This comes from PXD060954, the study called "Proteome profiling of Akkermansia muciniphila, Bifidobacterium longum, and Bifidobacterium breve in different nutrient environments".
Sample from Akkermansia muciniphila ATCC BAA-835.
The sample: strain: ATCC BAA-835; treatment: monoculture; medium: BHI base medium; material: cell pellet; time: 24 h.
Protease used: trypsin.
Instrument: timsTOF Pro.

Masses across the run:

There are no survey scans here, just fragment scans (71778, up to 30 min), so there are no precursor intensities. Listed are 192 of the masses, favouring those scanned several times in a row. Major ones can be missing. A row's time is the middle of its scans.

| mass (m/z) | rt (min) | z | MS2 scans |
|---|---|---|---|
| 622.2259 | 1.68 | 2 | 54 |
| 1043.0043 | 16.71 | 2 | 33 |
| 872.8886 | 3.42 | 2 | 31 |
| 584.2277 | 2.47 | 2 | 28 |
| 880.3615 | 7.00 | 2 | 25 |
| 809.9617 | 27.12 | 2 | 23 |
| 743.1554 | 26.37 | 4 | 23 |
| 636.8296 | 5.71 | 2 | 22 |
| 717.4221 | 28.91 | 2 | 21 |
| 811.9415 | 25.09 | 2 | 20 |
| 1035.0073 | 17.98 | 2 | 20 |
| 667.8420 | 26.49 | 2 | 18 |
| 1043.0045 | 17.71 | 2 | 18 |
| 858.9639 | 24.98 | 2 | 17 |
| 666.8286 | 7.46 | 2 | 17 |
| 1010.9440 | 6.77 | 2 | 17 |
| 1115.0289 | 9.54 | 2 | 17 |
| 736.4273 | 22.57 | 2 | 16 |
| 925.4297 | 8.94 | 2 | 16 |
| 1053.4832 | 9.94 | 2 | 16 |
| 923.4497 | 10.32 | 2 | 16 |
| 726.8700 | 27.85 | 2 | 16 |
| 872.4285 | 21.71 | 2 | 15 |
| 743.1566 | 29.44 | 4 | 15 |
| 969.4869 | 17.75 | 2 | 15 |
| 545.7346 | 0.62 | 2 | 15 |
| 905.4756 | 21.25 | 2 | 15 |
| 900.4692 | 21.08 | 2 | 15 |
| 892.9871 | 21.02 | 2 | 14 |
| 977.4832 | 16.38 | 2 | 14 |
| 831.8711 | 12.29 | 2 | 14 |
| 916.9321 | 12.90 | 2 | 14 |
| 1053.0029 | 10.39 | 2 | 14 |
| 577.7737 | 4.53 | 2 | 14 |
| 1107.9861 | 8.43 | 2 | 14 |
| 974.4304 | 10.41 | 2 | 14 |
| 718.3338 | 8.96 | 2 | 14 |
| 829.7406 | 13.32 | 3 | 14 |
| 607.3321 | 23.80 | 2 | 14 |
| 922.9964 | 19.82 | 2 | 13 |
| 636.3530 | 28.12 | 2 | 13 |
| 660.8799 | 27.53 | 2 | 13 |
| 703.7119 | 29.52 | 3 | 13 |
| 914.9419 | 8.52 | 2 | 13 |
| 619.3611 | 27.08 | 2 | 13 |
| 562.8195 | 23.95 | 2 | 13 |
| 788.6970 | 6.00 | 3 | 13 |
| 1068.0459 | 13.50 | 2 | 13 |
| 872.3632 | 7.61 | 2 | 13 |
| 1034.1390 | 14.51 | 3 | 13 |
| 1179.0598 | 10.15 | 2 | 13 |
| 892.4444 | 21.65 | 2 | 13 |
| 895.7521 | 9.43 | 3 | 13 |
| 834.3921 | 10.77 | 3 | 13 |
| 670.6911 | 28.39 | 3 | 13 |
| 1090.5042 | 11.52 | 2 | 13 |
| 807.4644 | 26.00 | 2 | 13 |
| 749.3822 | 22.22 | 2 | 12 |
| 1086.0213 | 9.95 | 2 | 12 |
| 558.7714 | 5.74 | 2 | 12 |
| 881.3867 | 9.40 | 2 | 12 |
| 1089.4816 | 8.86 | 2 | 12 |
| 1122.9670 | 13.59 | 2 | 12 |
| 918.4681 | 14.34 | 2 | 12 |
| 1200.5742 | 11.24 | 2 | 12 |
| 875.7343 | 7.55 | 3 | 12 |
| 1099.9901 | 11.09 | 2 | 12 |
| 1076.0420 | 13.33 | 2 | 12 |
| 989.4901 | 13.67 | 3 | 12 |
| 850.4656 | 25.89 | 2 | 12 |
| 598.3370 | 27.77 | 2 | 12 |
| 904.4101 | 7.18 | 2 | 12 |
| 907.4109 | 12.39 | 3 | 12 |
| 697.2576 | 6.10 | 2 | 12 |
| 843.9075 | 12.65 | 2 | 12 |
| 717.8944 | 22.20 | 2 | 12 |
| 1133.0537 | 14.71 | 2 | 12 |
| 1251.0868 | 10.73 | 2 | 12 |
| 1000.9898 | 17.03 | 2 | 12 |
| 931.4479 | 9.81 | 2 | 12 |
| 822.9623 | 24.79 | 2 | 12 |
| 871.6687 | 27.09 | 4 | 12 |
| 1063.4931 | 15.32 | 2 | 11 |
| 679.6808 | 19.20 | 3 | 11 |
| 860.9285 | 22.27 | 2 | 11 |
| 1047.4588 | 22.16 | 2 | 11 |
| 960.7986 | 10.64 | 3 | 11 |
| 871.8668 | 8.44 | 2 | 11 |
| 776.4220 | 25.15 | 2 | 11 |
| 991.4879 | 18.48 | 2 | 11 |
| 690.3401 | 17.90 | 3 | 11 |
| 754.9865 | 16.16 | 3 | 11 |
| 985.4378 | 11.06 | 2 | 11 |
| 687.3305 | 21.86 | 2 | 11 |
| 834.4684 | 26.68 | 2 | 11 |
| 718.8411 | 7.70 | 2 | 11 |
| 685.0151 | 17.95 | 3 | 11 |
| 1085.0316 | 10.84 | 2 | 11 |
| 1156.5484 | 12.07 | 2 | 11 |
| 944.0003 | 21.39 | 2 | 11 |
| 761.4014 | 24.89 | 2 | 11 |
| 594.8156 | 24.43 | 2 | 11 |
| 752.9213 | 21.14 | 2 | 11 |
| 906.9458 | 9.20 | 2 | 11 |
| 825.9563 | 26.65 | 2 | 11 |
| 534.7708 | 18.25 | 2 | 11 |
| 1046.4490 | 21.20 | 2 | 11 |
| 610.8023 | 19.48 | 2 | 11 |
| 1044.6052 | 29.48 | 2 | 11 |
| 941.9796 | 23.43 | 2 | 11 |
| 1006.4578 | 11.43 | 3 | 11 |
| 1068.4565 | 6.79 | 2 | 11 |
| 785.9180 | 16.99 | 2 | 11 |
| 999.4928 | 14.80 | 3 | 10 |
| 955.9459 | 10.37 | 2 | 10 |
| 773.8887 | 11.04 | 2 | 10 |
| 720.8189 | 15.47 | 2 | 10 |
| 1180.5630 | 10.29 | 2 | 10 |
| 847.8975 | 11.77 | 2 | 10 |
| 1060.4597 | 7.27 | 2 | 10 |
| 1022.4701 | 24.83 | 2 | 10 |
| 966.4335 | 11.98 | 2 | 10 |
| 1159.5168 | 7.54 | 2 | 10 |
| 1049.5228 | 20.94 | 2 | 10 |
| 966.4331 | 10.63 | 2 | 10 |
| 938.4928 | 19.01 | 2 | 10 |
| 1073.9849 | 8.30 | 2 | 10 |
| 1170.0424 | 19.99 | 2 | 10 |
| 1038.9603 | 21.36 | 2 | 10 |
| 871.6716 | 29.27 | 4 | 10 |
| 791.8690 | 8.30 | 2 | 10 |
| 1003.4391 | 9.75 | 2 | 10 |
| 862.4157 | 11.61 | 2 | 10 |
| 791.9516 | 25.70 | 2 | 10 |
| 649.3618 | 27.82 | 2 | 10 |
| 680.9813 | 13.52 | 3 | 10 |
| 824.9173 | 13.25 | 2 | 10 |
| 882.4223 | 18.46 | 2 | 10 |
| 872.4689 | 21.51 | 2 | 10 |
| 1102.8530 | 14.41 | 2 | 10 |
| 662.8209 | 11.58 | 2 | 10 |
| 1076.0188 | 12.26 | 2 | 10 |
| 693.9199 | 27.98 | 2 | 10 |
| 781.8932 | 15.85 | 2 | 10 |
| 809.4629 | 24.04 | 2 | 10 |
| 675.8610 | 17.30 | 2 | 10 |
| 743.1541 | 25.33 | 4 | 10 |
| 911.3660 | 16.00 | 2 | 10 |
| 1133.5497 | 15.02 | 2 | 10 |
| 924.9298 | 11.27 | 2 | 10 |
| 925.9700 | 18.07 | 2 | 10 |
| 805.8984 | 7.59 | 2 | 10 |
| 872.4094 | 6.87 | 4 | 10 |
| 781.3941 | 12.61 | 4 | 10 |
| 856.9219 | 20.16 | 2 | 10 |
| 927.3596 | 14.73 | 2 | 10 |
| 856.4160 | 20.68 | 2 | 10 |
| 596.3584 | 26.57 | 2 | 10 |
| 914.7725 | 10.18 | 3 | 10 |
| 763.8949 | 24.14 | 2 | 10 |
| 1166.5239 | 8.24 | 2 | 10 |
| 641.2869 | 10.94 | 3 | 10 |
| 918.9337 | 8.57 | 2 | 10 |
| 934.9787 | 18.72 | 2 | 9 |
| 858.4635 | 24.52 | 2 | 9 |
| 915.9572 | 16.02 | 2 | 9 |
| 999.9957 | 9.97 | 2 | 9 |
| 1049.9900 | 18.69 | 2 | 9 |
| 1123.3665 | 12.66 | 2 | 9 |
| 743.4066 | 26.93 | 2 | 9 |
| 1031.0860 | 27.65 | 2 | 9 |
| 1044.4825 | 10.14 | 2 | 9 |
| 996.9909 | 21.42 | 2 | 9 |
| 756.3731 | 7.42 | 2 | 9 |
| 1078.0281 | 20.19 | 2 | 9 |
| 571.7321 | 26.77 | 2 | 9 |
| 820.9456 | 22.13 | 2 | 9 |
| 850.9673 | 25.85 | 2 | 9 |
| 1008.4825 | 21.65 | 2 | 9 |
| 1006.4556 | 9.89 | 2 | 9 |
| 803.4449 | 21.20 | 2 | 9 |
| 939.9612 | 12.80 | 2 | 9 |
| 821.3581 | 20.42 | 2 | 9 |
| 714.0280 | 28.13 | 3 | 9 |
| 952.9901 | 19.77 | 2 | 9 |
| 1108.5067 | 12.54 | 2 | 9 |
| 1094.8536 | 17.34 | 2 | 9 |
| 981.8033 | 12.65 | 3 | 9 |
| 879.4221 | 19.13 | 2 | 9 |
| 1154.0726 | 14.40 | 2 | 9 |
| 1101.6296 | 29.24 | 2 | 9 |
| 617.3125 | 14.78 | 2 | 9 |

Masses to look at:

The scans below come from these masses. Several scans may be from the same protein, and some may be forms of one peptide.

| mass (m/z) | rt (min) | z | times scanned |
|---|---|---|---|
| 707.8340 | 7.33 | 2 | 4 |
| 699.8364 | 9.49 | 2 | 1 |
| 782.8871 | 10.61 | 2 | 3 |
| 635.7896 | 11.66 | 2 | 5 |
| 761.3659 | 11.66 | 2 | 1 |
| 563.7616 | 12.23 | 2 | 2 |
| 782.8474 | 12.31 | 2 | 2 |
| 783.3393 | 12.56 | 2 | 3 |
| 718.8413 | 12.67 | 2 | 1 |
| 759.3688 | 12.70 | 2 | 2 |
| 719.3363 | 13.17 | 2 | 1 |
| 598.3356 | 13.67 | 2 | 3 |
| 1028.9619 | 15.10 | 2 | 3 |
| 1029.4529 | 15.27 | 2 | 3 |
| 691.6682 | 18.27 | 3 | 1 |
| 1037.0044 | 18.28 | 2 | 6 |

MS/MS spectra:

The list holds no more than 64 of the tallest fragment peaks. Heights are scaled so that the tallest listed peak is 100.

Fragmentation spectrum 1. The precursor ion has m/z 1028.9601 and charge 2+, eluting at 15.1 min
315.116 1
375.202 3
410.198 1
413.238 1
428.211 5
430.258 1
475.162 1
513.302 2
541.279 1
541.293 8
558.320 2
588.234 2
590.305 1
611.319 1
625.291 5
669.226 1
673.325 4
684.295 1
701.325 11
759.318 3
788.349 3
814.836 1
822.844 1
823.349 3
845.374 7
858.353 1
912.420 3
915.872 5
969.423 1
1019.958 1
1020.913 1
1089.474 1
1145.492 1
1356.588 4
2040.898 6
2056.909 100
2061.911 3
Ions assigned:
375.202	y3
413.238	b4
428.211	int. IDAQ
513.302	a5
541.293	b5
625.291	y5
673.325	a6
684.295	b6-NH3
701.325	b6
788.349	y6
822.844	y14²⁺
845.374	y7
858.353	y15²⁺
912.420	b8
915.872	y16²⁺
1019.958	prec-H2O²⁺
1145.492	y10
1356.588	y12
2056.909	prec
Possible peptides:
1) IIDAQC[+57.0215]PNGGWGYSYNNK (high, 99%)

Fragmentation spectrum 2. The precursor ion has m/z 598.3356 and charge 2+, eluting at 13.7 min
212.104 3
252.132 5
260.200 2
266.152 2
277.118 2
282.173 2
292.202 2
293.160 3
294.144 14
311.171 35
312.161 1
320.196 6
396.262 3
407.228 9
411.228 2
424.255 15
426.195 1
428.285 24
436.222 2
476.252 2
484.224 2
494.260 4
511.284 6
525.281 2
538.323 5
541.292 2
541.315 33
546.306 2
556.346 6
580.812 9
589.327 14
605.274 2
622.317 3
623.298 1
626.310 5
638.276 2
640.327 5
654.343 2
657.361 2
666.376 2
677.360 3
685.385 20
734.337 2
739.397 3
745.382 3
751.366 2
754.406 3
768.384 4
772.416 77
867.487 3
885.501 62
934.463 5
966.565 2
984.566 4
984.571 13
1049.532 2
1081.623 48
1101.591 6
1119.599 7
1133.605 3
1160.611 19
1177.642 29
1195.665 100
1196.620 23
Ions assigned:
212.104	b2
260.200	y2
293.160	b3-H2O
294.144	b3-NH3
311.171	b3
396.262	a4
407.228	b4-NH3
424.255	b4
426.195	int. EQPA
428.285	y4
494.260	b5-NH3
511.284	b5
541.315	y10²⁺
556.346	y5
589.327	prec-H2O²⁺
622.317	b6-H2O
623.298	b6-NH3
640.327	b6
654.343	int. PVLSEQ
685.385	y6
751.366	b7-NH3
754.406	y7-H2O
768.384	b7
772.416	y7
867.487	y8-H2O
885.501	y8
966.565	y9-H2O
984.571	y9
1081.623	y10
1195.665	prec
Possible peptides:
1) NPVLSEQPALK (high, 99%)

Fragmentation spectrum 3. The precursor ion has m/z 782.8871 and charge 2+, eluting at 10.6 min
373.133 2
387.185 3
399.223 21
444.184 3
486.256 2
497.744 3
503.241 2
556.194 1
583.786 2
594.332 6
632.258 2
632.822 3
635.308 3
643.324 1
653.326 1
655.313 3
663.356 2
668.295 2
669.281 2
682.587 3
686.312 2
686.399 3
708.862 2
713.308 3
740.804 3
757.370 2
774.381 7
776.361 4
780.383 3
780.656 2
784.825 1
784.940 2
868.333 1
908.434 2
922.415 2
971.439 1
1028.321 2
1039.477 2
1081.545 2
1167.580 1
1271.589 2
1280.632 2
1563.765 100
Ions assigned:
399.223	b4
486.256	b5
503.241	y9-NH3²⁺
583.786	y11²⁺
594.332	y5
653.326	b7-H2O
774.381	prec-NH3²⁺
971.439	b10
Possible peptides:
1) DAVLSGQNADGSFRK (low, 60%)

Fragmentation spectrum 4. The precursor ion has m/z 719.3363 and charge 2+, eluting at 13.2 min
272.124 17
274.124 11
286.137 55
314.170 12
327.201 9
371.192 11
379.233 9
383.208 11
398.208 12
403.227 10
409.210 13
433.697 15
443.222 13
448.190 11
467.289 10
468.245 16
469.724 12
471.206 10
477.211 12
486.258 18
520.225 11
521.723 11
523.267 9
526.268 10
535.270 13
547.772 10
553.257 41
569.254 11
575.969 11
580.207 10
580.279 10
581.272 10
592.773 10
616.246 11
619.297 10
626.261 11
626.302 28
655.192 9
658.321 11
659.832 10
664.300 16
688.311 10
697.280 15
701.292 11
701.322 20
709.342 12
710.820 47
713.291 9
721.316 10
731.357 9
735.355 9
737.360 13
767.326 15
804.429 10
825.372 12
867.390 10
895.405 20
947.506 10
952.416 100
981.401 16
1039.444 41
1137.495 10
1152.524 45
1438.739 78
Ions assigned:
286.137	b3
448.190	y8²⁺
468.245	b5-H2O
486.258	b5
520.225	y10²⁺
581.272	y5
626.302	y12²⁺
710.820	prec-NH3²⁺
767.326	y7
895.405	y8
952.416	y9
1039.444	y10
1152.524	y11
Possible peptides:
1) DAVLSGQN[+0.9840]ADGSFR (fairly high, 85%)

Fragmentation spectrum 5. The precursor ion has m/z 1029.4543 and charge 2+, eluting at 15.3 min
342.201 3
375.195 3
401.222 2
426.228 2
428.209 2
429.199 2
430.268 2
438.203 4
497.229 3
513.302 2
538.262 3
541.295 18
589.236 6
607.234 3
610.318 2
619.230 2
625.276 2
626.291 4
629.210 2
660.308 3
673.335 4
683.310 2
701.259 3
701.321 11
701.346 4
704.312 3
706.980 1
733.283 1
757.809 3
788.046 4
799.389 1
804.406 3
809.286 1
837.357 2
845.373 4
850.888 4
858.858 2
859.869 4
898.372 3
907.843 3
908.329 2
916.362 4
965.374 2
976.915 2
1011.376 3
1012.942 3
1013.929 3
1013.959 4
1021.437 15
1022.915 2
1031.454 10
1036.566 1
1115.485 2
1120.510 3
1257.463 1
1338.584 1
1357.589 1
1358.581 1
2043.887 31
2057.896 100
Relative to scan 1, this peptide measures about 0.99 Da heavier. Recurring here: that scan's b5, b6, y3 and y7. Shifted by that mass, divided by the ion's charge: scan 1's y12 to 1357.589, y15²⁺ to 858.858, y16²⁺ to 916.362.
Ions assigned:
342.201	b3
375.195	y3
513.302	a5
538.262	y4
541.295	b5
673.335	a6
683.310	b6-H2O
701.321	b6
845.373	y7
858.858	y15²⁺
907.843	y16-NH3²⁺
916.362	y16²⁺
1031.454	y8
1357.589	y12
2057.896	prec
Possible peptides:
1) IIDAQC[+57.0215]PN[+0.9840]GGWGYSYNNK (fairly high, 85%)

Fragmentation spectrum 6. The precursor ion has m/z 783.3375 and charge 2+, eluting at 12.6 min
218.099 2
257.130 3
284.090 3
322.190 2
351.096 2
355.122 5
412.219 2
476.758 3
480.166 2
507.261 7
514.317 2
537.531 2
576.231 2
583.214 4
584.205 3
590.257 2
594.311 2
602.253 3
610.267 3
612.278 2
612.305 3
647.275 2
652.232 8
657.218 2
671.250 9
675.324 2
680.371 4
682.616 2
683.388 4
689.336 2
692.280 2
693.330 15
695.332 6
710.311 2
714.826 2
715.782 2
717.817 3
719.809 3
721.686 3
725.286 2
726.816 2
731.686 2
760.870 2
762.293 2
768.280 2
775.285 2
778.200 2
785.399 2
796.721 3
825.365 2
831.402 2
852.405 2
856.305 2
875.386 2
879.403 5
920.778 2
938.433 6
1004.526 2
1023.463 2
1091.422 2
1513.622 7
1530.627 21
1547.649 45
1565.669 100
Ions assigned:
322.190	y2
355.122	b3-NH3
507.261	y4
583.214	b6-NH3
675.324	y6-H2O
693.330	y6
710.311	y13-H2O²⁺
856.305	b8-NH3
879.403	y7
1023.463	y9
1565.669	prec
Possible peptides:
1) QQN[+0.9840]GNGSWGEGQFR (medium, 80%)

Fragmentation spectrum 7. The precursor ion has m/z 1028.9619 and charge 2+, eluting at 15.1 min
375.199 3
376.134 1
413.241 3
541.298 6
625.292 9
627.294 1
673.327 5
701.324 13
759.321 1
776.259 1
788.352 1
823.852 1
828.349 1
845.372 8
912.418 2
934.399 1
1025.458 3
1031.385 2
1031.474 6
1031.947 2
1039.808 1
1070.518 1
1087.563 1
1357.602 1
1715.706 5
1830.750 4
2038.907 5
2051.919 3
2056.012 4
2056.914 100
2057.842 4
The same precursor as scan 1 and at about the same time. Shared peaks include that scan's b4, b5, b6, b8, y3, y5, y6 and y7.
Ions assigned:
375.199	y3
413.241	b4
541.298	b5
625.292	y5
673.327	a6
701.324	b6
788.352	y6
828.349	y7-NH3
845.372	y7
912.418	b8
1031.474	y8
1715.706	y15
1830.750	y16
2056.914	prec
Possible peptides:
1) IIDAQC[+57.0215]PNGGWGYSYNNK (high, 99%)

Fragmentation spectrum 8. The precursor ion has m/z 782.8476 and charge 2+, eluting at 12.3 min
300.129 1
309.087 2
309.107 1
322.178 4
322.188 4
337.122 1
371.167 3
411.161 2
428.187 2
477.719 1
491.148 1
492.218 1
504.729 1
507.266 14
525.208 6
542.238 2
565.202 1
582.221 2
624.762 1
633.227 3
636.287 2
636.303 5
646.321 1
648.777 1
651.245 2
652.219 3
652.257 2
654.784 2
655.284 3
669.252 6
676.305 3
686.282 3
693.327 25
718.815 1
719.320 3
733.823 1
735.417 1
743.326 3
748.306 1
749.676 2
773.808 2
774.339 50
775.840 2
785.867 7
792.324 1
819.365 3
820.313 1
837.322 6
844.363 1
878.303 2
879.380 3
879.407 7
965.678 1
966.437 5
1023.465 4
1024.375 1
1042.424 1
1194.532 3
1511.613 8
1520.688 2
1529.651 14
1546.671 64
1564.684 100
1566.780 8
Ions assigned:
300.129	int. QNG
322.188	y2
371.167	b3
411.161	b4-NH3
428.187	b4
507.266	y4
525.208	b5-NH3
542.238	b5
582.221	b6-NH3
636.303	y5
654.784	y12²⁺
655.284	y12²⁺ 13C
669.252	b7-NH3
676.305	y6-NH3
686.282	b7
693.327	y6
718.815	y13²⁺
774.339	prec-NH3²⁺
879.407	y7
966.437	y8
1023.465	y9
1194.532	y11
1564.684	prec
Possible peptides:
1) QQNGNGSWGEGQFR (high, 99%)

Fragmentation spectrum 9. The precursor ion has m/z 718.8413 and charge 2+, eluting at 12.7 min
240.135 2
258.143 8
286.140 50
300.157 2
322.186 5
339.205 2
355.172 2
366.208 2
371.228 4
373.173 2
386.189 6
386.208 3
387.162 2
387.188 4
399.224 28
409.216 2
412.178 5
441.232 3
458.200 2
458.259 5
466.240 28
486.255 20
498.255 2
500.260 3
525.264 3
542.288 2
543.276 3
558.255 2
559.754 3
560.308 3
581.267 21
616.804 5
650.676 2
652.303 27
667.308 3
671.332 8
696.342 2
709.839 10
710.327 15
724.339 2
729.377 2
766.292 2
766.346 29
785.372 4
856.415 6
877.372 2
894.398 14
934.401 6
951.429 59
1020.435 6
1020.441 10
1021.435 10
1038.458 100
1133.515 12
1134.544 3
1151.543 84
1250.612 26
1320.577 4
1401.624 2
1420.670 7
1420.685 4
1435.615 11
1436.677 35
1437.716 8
Relative to scan 4, the neutral mass is about 0.99 Da lighter. The peaks in common include scan 4's b3, b5 and y5. Moved by the same mass: scan 4's y7 to 766.346, y8 to 894.398, y9 to 951.429, y10 to 1038.458, y11 to 1151.543.
Ions assigned:
258.143	a3
286.140	b3
322.186	y2
371.228	a4
387.162	int. SGQN
399.224	b4
409.216	y3
458.259	a5
466.240	y4
486.255	b5
525.264	b6-H2O
543.276	b6
581.267	y5
616.804	y12-H2O²⁺
652.303	y6
671.332	b7
709.839	prec-H2O²⁺
710.327	prec-NH3²⁺
766.346	y7
785.372	b8
856.415	b9
877.372	y8-NH3
894.398	y8
934.401	y9-NH3
951.429	y9
1020.441	y10-H2O
1021.435	y10-NH3
1038.458	y10
1151.543	y11
1250.612	y12
1436.677	prec
Possible peptides:
1) DAVLSGQNADGSFR (high, 99%)

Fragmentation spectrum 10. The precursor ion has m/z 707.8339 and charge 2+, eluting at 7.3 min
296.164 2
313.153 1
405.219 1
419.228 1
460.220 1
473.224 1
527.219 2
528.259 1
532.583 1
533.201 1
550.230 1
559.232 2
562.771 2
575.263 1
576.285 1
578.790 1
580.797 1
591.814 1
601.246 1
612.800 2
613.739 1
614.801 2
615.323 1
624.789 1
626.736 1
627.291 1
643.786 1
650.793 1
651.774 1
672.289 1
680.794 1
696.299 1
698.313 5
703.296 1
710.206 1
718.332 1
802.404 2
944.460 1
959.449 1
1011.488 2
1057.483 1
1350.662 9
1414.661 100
Ions assigned:
643.786	y12²⁺
1057.483	y10
1414.661	prec
Possible peptides:
1) KNDVGYVSGM[+15.9949]SNK (low, 60%)

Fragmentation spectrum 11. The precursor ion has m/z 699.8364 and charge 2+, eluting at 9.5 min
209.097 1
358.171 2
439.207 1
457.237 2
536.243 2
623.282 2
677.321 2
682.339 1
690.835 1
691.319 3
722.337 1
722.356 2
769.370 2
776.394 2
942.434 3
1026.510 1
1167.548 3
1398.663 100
Ions assigned:
358.171	b3
457.237	b4
536.243	y5
623.282	y6
677.321	b6
690.835	prec-H2O²⁺
691.319	prec-NH3²⁺
722.356	y7
776.394	b7
942.434	y9
1398.663	prec
Possible peptides:
1) KNDVGYVSGMSNK (fairly high, 90%)

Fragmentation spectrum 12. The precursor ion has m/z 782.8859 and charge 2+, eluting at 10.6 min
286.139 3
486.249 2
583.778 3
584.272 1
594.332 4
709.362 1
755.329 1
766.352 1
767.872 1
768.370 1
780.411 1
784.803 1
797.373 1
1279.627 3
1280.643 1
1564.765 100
Against scan 9, this peptide measures about 128.09 Da heavier. Shared peaks include scan 9's b3 and b5. Shifted by that mass: that scan's y4 to 594.332 (y5 here), y5 to 709.362 (y6 here), y11 to 1279.627 (y12 here).
Ions assigned:
286.139	b3
486.249	b5
583.778	y11²⁺
594.332	y5
709.362	y6
780.411	y7
1279.627	y12
1564.765	prec
Possible peptides:
1) DAVLSGQNADGSFRK (fairly high, 90%)

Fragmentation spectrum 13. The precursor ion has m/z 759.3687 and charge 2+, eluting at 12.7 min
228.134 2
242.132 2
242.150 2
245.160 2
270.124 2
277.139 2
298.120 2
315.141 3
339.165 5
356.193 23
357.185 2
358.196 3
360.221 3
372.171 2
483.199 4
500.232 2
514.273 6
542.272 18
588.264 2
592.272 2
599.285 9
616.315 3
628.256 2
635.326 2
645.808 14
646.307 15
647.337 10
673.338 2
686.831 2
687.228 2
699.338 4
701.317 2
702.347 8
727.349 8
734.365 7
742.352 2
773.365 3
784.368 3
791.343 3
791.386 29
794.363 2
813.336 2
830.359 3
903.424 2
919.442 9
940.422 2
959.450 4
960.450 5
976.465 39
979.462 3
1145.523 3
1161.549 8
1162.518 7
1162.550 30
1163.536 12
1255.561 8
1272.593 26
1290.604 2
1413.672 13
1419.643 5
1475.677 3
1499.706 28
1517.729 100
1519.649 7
Ions assigned:
228.134	b2
242.150	int. LQ
339.165	b3-NH3
356.193	b3
360.221	y3
514.273	a4
542.272	b4
599.285	b5
645.808	y12²⁺
646.307	y12²⁺ 13C
647.337	y6
702.347	y13²⁺
727.349	b6
734.365	y7
773.365	y8-H2O
784.368	b7
791.386	y8
919.442	y9
959.450	y10-NH3
976.465	y10
1145.523	y11-NH3
1162.550	y11
1272.593	y12-H2O
1290.604	y12
1517.729	prec
Possible peptides:
1) NLQWGQGSGTENVK (high, 99%)

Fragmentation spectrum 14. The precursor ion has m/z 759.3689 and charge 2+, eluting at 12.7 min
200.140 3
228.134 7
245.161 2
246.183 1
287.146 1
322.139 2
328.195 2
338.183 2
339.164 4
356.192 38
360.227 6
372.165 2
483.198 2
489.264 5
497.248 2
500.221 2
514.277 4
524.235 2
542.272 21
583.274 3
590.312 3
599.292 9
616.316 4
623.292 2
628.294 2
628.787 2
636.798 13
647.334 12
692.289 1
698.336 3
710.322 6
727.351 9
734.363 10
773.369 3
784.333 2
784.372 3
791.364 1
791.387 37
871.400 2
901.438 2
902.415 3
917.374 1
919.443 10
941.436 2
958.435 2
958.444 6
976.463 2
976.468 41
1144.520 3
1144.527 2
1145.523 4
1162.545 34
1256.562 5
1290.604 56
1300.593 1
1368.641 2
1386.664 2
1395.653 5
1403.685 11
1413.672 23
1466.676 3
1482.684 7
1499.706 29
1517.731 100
Same precursor as scan 13 and at about the same time. Shared peaks include that scan's y3, y6, y7, y8, y9, y10, y11 and y12.
Ions assigned:
200.140	a2
228.134	b2
246.183	y2
328.195	a3
338.183	b3-H2O
339.164	b3-NH3
356.192	b3
360.227	y3
372.165	int. QWG
489.264	y4
500.221	int. QWGQ
514.277	a4
542.272	b4
590.312	y5
599.292	b5
636.798	y12-H2O²⁺
647.334	y6
710.322	b6-NH3
727.351	b6
734.363	y7
784.372	b7
791.387	y8
871.400	b8
901.438	y9-H2O
902.415	y9-NH3
919.443	y9
976.468	y10
1144.527	y11-H2O
1145.523	y11-NH3
1162.545	y11
1290.604	y12
1386.664	y13-NH3
1403.685	y13
1517.731	prec
Possible peptides:
1) NLQWGQGSGTENVK (high, 99%)

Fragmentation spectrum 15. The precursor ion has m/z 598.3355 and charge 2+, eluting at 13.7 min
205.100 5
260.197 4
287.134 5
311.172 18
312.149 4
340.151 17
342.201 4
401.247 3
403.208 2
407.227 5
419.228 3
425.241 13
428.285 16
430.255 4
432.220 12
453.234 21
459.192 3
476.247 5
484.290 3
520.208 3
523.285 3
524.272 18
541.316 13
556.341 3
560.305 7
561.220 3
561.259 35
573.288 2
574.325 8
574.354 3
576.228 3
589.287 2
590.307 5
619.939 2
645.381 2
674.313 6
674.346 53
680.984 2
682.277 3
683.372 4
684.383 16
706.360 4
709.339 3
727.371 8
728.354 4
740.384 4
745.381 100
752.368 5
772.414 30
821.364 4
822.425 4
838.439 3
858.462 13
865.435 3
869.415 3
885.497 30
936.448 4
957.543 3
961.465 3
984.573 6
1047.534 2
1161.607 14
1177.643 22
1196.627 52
The same precursor as scan 2 and at about the same time. Recurring here: that scan's b3, y2, y4, y5, y7, y8, y9 and y10²⁺.
Ions assigned:
260.197	y2
311.172	b3
407.227	b4-NH3
428.285	y4
541.316	y10²⁺
556.341	y5
772.414	y7
865.435	b8
885.497	y8
984.573	y9
Possible peptides:
1) NPVLSEQPALK (high, 99%)

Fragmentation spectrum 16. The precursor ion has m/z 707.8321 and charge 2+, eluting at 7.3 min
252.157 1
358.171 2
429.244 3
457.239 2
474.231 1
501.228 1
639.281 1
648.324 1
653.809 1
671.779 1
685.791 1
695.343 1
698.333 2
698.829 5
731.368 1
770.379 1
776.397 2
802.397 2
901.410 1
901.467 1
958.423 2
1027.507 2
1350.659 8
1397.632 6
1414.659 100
Relative to scan 11, the neutral mass is about 15.99 Da heavier. The peaks in common include scan 11's b3, b4 and b7. Shifted by that mass: scan 11's y6 to 639.281, y9 to 958.423.
Ions assigned:
358.171	b3
429.244	a4
457.239	b4
639.281	y6
698.829	prec-H2O²⁺
776.397	b7
901.410	y8
958.423	y9
1414.659	prec
Possible peptides:
1) KNDVGYVSGM[+15.9949]SNK (fairly high, 90%)

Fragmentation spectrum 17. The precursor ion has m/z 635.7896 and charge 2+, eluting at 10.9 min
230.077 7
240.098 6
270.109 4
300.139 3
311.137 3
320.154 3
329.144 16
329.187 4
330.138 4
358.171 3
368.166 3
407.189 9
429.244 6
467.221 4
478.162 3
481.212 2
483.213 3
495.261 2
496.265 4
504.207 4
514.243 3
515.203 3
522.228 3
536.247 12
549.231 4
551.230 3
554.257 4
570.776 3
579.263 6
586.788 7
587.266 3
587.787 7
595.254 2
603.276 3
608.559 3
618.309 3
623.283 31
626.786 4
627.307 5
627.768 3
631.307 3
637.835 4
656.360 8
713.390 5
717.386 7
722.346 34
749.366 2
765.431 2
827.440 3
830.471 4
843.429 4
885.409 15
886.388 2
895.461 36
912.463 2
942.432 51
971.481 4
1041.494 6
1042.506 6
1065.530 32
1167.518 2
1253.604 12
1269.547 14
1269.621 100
Against scan 11, the neutral mass is about 128.09 Da lighter. Recurring here: that scan's y5, y6, y7 and y9. Shifted by that mass: that scan's b3 to 230.077 (b2 here), b4 to 329.144 (b3 here), b6 to 549.231 (b5 here).
Ions assigned:
230.077	b2
311.137	b3-H2O
329.144	b3
407.189	int. GYVS
536.247	y5
549.231	b5
623.283	y6
626.786	prec-H2O²⁺
722.346	y7
885.409	y8
942.432	y9
1041.494	y10
1042.506	y10 13C
Possible peptides:
1) NDVGYVSGMSNK (high, 99%)

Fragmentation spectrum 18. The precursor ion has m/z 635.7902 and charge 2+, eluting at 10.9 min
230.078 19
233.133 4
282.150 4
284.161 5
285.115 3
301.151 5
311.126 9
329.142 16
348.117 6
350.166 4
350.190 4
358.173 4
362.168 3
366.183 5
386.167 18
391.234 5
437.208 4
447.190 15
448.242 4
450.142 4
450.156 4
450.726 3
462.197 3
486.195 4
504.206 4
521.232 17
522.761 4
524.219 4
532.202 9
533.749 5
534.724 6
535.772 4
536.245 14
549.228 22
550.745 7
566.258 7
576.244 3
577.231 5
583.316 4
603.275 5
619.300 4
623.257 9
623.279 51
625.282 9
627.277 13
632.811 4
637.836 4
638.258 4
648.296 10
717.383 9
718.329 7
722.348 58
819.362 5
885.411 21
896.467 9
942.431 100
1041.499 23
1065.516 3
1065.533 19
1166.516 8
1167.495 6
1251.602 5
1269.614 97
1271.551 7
Same precursor as scan 17 and at about the same time. Shared peaks include scan 17's b3, b5, y5, y6, y7, y8, y9 and y10.
Ions assigned:
230.078	b2
301.151	a3
329.142	b3
358.173	a4
386.167	b4
462.197	y4-NH3
521.232	a5
532.202	b5-NH3
536.245	y5
549.228	b5
623.279	y6
627.277	prec-NH3²⁺
648.296	b6
722.348	y7
885.411	y8
942.431	y9
1041.499	y10
Possible peptides:
1) NDVGYVSGMSNK (high, 99%)

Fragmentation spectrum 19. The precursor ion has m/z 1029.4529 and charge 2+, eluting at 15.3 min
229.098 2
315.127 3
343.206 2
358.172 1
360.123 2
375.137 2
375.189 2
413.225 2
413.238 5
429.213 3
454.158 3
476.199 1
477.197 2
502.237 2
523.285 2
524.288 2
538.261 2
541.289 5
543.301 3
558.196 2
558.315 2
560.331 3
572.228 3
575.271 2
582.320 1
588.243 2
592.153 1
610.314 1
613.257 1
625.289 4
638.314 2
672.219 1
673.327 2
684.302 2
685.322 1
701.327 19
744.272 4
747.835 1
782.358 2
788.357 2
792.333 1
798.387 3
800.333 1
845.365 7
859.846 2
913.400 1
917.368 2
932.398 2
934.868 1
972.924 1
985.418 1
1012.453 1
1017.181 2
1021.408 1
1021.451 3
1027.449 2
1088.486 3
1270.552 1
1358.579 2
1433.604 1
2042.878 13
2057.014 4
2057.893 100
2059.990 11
The same precursor as scan 5 and at about the same time. Shared peaks include scan 5's b5, b6, y4 and y7.
Ions assigned:
315.127	int. DAQ
358.172	y3-NH3
413.238	b4
523.285	b5-H2O
538.261	y4
541.289	b5
625.289	y5
684.302	b6-NH3
701.327	b6
788.357	y6
798.387	b7
845.365	y7
913.400	b8
972.924	y17²⁺
1027.449	b10
1088.486	y9
1270.552	b12
1433.604	b13
2057.893	prec
Possible peptides:
1) IIDAQC[+57.0215]PN[+0.9840]GGWGYSYNNK (fairly high, 95%)

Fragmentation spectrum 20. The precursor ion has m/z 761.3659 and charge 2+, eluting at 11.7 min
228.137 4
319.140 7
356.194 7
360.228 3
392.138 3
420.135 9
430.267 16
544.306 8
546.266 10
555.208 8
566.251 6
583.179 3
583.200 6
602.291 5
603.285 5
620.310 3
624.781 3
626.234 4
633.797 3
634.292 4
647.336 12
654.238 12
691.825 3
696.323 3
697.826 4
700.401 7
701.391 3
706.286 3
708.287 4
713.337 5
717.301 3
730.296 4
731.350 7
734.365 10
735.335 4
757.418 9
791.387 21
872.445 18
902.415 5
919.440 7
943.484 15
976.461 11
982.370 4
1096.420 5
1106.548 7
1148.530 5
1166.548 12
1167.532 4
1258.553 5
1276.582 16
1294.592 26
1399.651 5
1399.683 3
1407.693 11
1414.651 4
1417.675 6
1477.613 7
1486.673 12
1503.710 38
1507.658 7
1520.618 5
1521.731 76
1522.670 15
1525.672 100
Compared with scan 14, this peptide measures about 3.99 Da heavier. Shared peaks include that scan's b2, b3, y3, y6, y7, y8, y9 and y10. Shifted by that mass: scan 14's b4 to 546.266, b5 to 603.285, b6 to 731.350, y11 to 1166.548, y12 to 1294.592.
Ions assigned:
228.137	b2
356.194	b3
360.228	y3
546.266	b4
603.285	b5
647.336	y6
713.337	b6-H2O
731.350	b6
734.365	y7
791.387	y8
902.415	y9-NH3
919.440	y9
976.461	y10
1148.530	y11-H2O
1166.548	y11
1258.553	b12-H2O
1276.582	y12-H2O
1294.592	y12
1407.693	y13
1521.731	prec
Possible peptides:
1) NLQW[+3.9949]GQGSGTENVK (fairly high, 90%)

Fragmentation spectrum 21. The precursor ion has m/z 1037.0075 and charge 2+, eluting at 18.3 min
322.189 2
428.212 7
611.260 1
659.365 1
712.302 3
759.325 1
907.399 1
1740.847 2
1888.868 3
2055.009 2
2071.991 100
Ions assigned:
322.189	b3
611.260	b5
659.365	y6
712.302	b6
907.399	b16²⁺
1888.868	y16
Possible peptides:
1) LAHC[+57.0215]ETPLSEEFGENVLK (fairly high, 90%)

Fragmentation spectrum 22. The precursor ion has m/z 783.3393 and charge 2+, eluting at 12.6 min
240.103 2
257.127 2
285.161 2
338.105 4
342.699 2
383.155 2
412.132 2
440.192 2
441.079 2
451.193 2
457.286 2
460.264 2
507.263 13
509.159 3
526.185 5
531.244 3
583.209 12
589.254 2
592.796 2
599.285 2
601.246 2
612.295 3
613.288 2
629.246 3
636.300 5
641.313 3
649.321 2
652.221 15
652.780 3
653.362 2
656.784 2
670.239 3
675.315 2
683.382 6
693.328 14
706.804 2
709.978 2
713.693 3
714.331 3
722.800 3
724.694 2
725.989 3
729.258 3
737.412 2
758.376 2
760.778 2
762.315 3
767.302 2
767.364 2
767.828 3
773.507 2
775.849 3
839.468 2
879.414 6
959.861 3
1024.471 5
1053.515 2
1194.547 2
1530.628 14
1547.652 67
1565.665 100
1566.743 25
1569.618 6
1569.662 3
Compared with scan 8, the neutral mass is about 0.98 Da heavier. Shared peaks include that scan's y4, y5, y6, y7 and y11.
Ions assigned:
257.127	b2
507.263	y4
526.185	b5-NH3
583.209	b6-NH3
589.254	y11-NH3²⁺
636.300	y5
670.239	b7-NH3
675.315	y6-H2O
693.328	y6
879.414	y7
1194.547	y11
1565.665	prec
Possible peptides:
1) QQN[+0.9840]GNGSWGEGQFR (fairly high, 85%)
2) QQNGN[+0.9840]GSWGEGQFR (very low, 5%)

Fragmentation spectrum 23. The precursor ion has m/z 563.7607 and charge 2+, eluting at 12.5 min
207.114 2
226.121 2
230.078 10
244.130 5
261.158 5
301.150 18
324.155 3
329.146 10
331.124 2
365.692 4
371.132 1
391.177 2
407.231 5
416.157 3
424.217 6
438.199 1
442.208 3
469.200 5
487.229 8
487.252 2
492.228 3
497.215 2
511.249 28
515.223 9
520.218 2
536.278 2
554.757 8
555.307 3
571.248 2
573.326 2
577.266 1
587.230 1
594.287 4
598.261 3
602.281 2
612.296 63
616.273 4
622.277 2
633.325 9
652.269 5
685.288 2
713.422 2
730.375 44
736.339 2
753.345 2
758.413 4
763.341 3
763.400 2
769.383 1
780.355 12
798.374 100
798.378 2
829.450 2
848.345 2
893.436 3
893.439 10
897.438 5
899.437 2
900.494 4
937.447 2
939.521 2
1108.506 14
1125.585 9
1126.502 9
Ions assigned:
230.078	b3
244.130	y2-NH3
261.158	y2
301.150	a4
329.146	b4
391.177	y6-NH3²⁺
424.217	y3
487.229	a5
497.215	b5-H2O
511.249	y4
515.223	b5
554.757	prec-H2O²⁺
594.287	y5-H2O
598.261	b6-H2O
612.296	y5
616.273	b6
685.288	b7-H2O
780.355	y6-H2O
798.378	y6
848.345	b8-H2O
897.438	y7
Possible peptides:
1) GGDVWTSYNK (high, 99%)
Further peaks fit a co-eluting peptide: AYYPPEPYK/2 at m/z 564.27, with y3 407.231, y5 633.325, y6 730.375, y7 893.439

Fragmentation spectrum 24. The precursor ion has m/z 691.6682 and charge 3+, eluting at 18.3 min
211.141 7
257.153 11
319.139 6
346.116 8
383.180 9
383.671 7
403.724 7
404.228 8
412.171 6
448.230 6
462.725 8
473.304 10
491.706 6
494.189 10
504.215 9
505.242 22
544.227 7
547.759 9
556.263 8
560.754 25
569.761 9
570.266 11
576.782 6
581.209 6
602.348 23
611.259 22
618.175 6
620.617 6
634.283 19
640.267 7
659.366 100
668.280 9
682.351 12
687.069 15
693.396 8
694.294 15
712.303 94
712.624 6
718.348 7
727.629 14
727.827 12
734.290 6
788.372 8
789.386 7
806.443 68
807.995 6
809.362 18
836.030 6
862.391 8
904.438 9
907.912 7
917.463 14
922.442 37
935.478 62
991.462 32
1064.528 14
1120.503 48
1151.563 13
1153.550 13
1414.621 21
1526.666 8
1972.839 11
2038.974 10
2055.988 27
Same neutral mass as scan 21, in a different charge state and at about the same time. Recurring here: scan 21's b5, b6 and y6.
Ions assigned:
211.141	int. PL
403.724	y7²⁺
473.304	y4
505.242	b9²⁺
556.263	int. PLSEE
560.754	b10-H2O²⁺
569.761	b10²⁺
570.266	b10²⁺ 13C
602.348	y5
611.259	b5
634.283	b11²⁺
659.366	y6
694.294	b6-H2O
712.303	b6
806.443	y7
809.362	b7
904.438	b8-H2O
917.463	y8-H2O
922.442	b8
935.478	y8
991.462	b9-H2O
1064.528	y9
1120.503	b10-H2O
1151.563	y10
1414.621	b12
Possible peptides:
1) LAHC[+57.0215]ETPLSEEFGENVLK (high, 99%)

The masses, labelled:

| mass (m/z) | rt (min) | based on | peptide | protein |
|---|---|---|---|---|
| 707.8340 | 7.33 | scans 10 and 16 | KNDVGYVSGM[+15.9949]SNK | Terpene cyclase/mutase family protein (B2UR64) |
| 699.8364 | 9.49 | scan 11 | KNDVGYVSGMSNK | Terpene cyclase/mutase family protein (B2UR64) |
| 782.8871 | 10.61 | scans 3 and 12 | DAVLSGQNADGSFRK | Terpene cyclase/mutase family protein (B2UR64) |
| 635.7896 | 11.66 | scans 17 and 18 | NDVGYVSGMSNK | Terpene cyclase/mutase family protein (B2UR64) |
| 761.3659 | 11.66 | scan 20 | NLQW[+3.9949]GQGSGTENVK | Terpene cyclase/mutase family protein (B2UR64) |
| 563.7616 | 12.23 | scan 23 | GGDVWTSYNK | Terpene cyclase/mutase family protein (B2UR64) |
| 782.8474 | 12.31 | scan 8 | QQNGNGSWGEGQFR | Terpene cyclase/mutase family protein (B2UR64) |
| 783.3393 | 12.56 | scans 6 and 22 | QQN[+0.9840]GNGSWGEGQFR (site uncertain) | Terpene cyclase/mutase family protein (B2UR64) |
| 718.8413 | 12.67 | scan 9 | DAVLSGQNADGSFR | Terpene cyclase/mutase family protein (B2UR64) |
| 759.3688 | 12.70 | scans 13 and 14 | NLQWGQGSGTENVK | Terpene cyclase/mutase family protein (B2UR64) |
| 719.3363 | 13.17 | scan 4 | DAVLSGQN[+0.9840]ADGSFR | Terpene cyclase/mutase family protein (B2UR64) |
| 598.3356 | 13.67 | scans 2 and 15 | NPVLSEQPALK | Terpene cyclase/mutase family protein (B2UR64) |
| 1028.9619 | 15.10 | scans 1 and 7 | IIDAQC[+57.0215]PNGGWGYSYNNK | Terpene cyclase/mutase family protein (B2UR64) |
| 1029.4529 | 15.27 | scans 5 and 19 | IIDAQC[+57.0215]PN[+0.9840]GGWGYSYNNK | Terpene cyclase/mutase family protein (B2UR64) |
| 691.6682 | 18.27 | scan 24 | LAHC[+57.0215]ETPLSEEFGENVLK | Terpene cyclase/mutase family protein (B2UR64) |
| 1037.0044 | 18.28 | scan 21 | LAHC[+57.0215]ETPLSEEFGENVLK | Terpene cyclase/mutase family protein (B2UR64) |

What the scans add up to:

- Scans 1, 2, 4, 5, 7, 8, 9, 11, 12, 13, 14, 15, 16, 17, 18, 19, 20, 21, 22, 23 and 24: 10 peptides of Terpene cyclase/mutase family protein (Amuc_1123, B2UR64). These scans cover residues 179-192, 204-221, 233-243, 285-302, 400-413, 430-439 and 443-469 of its 500 residues. Scans 3, 6 and 10 may belong here too.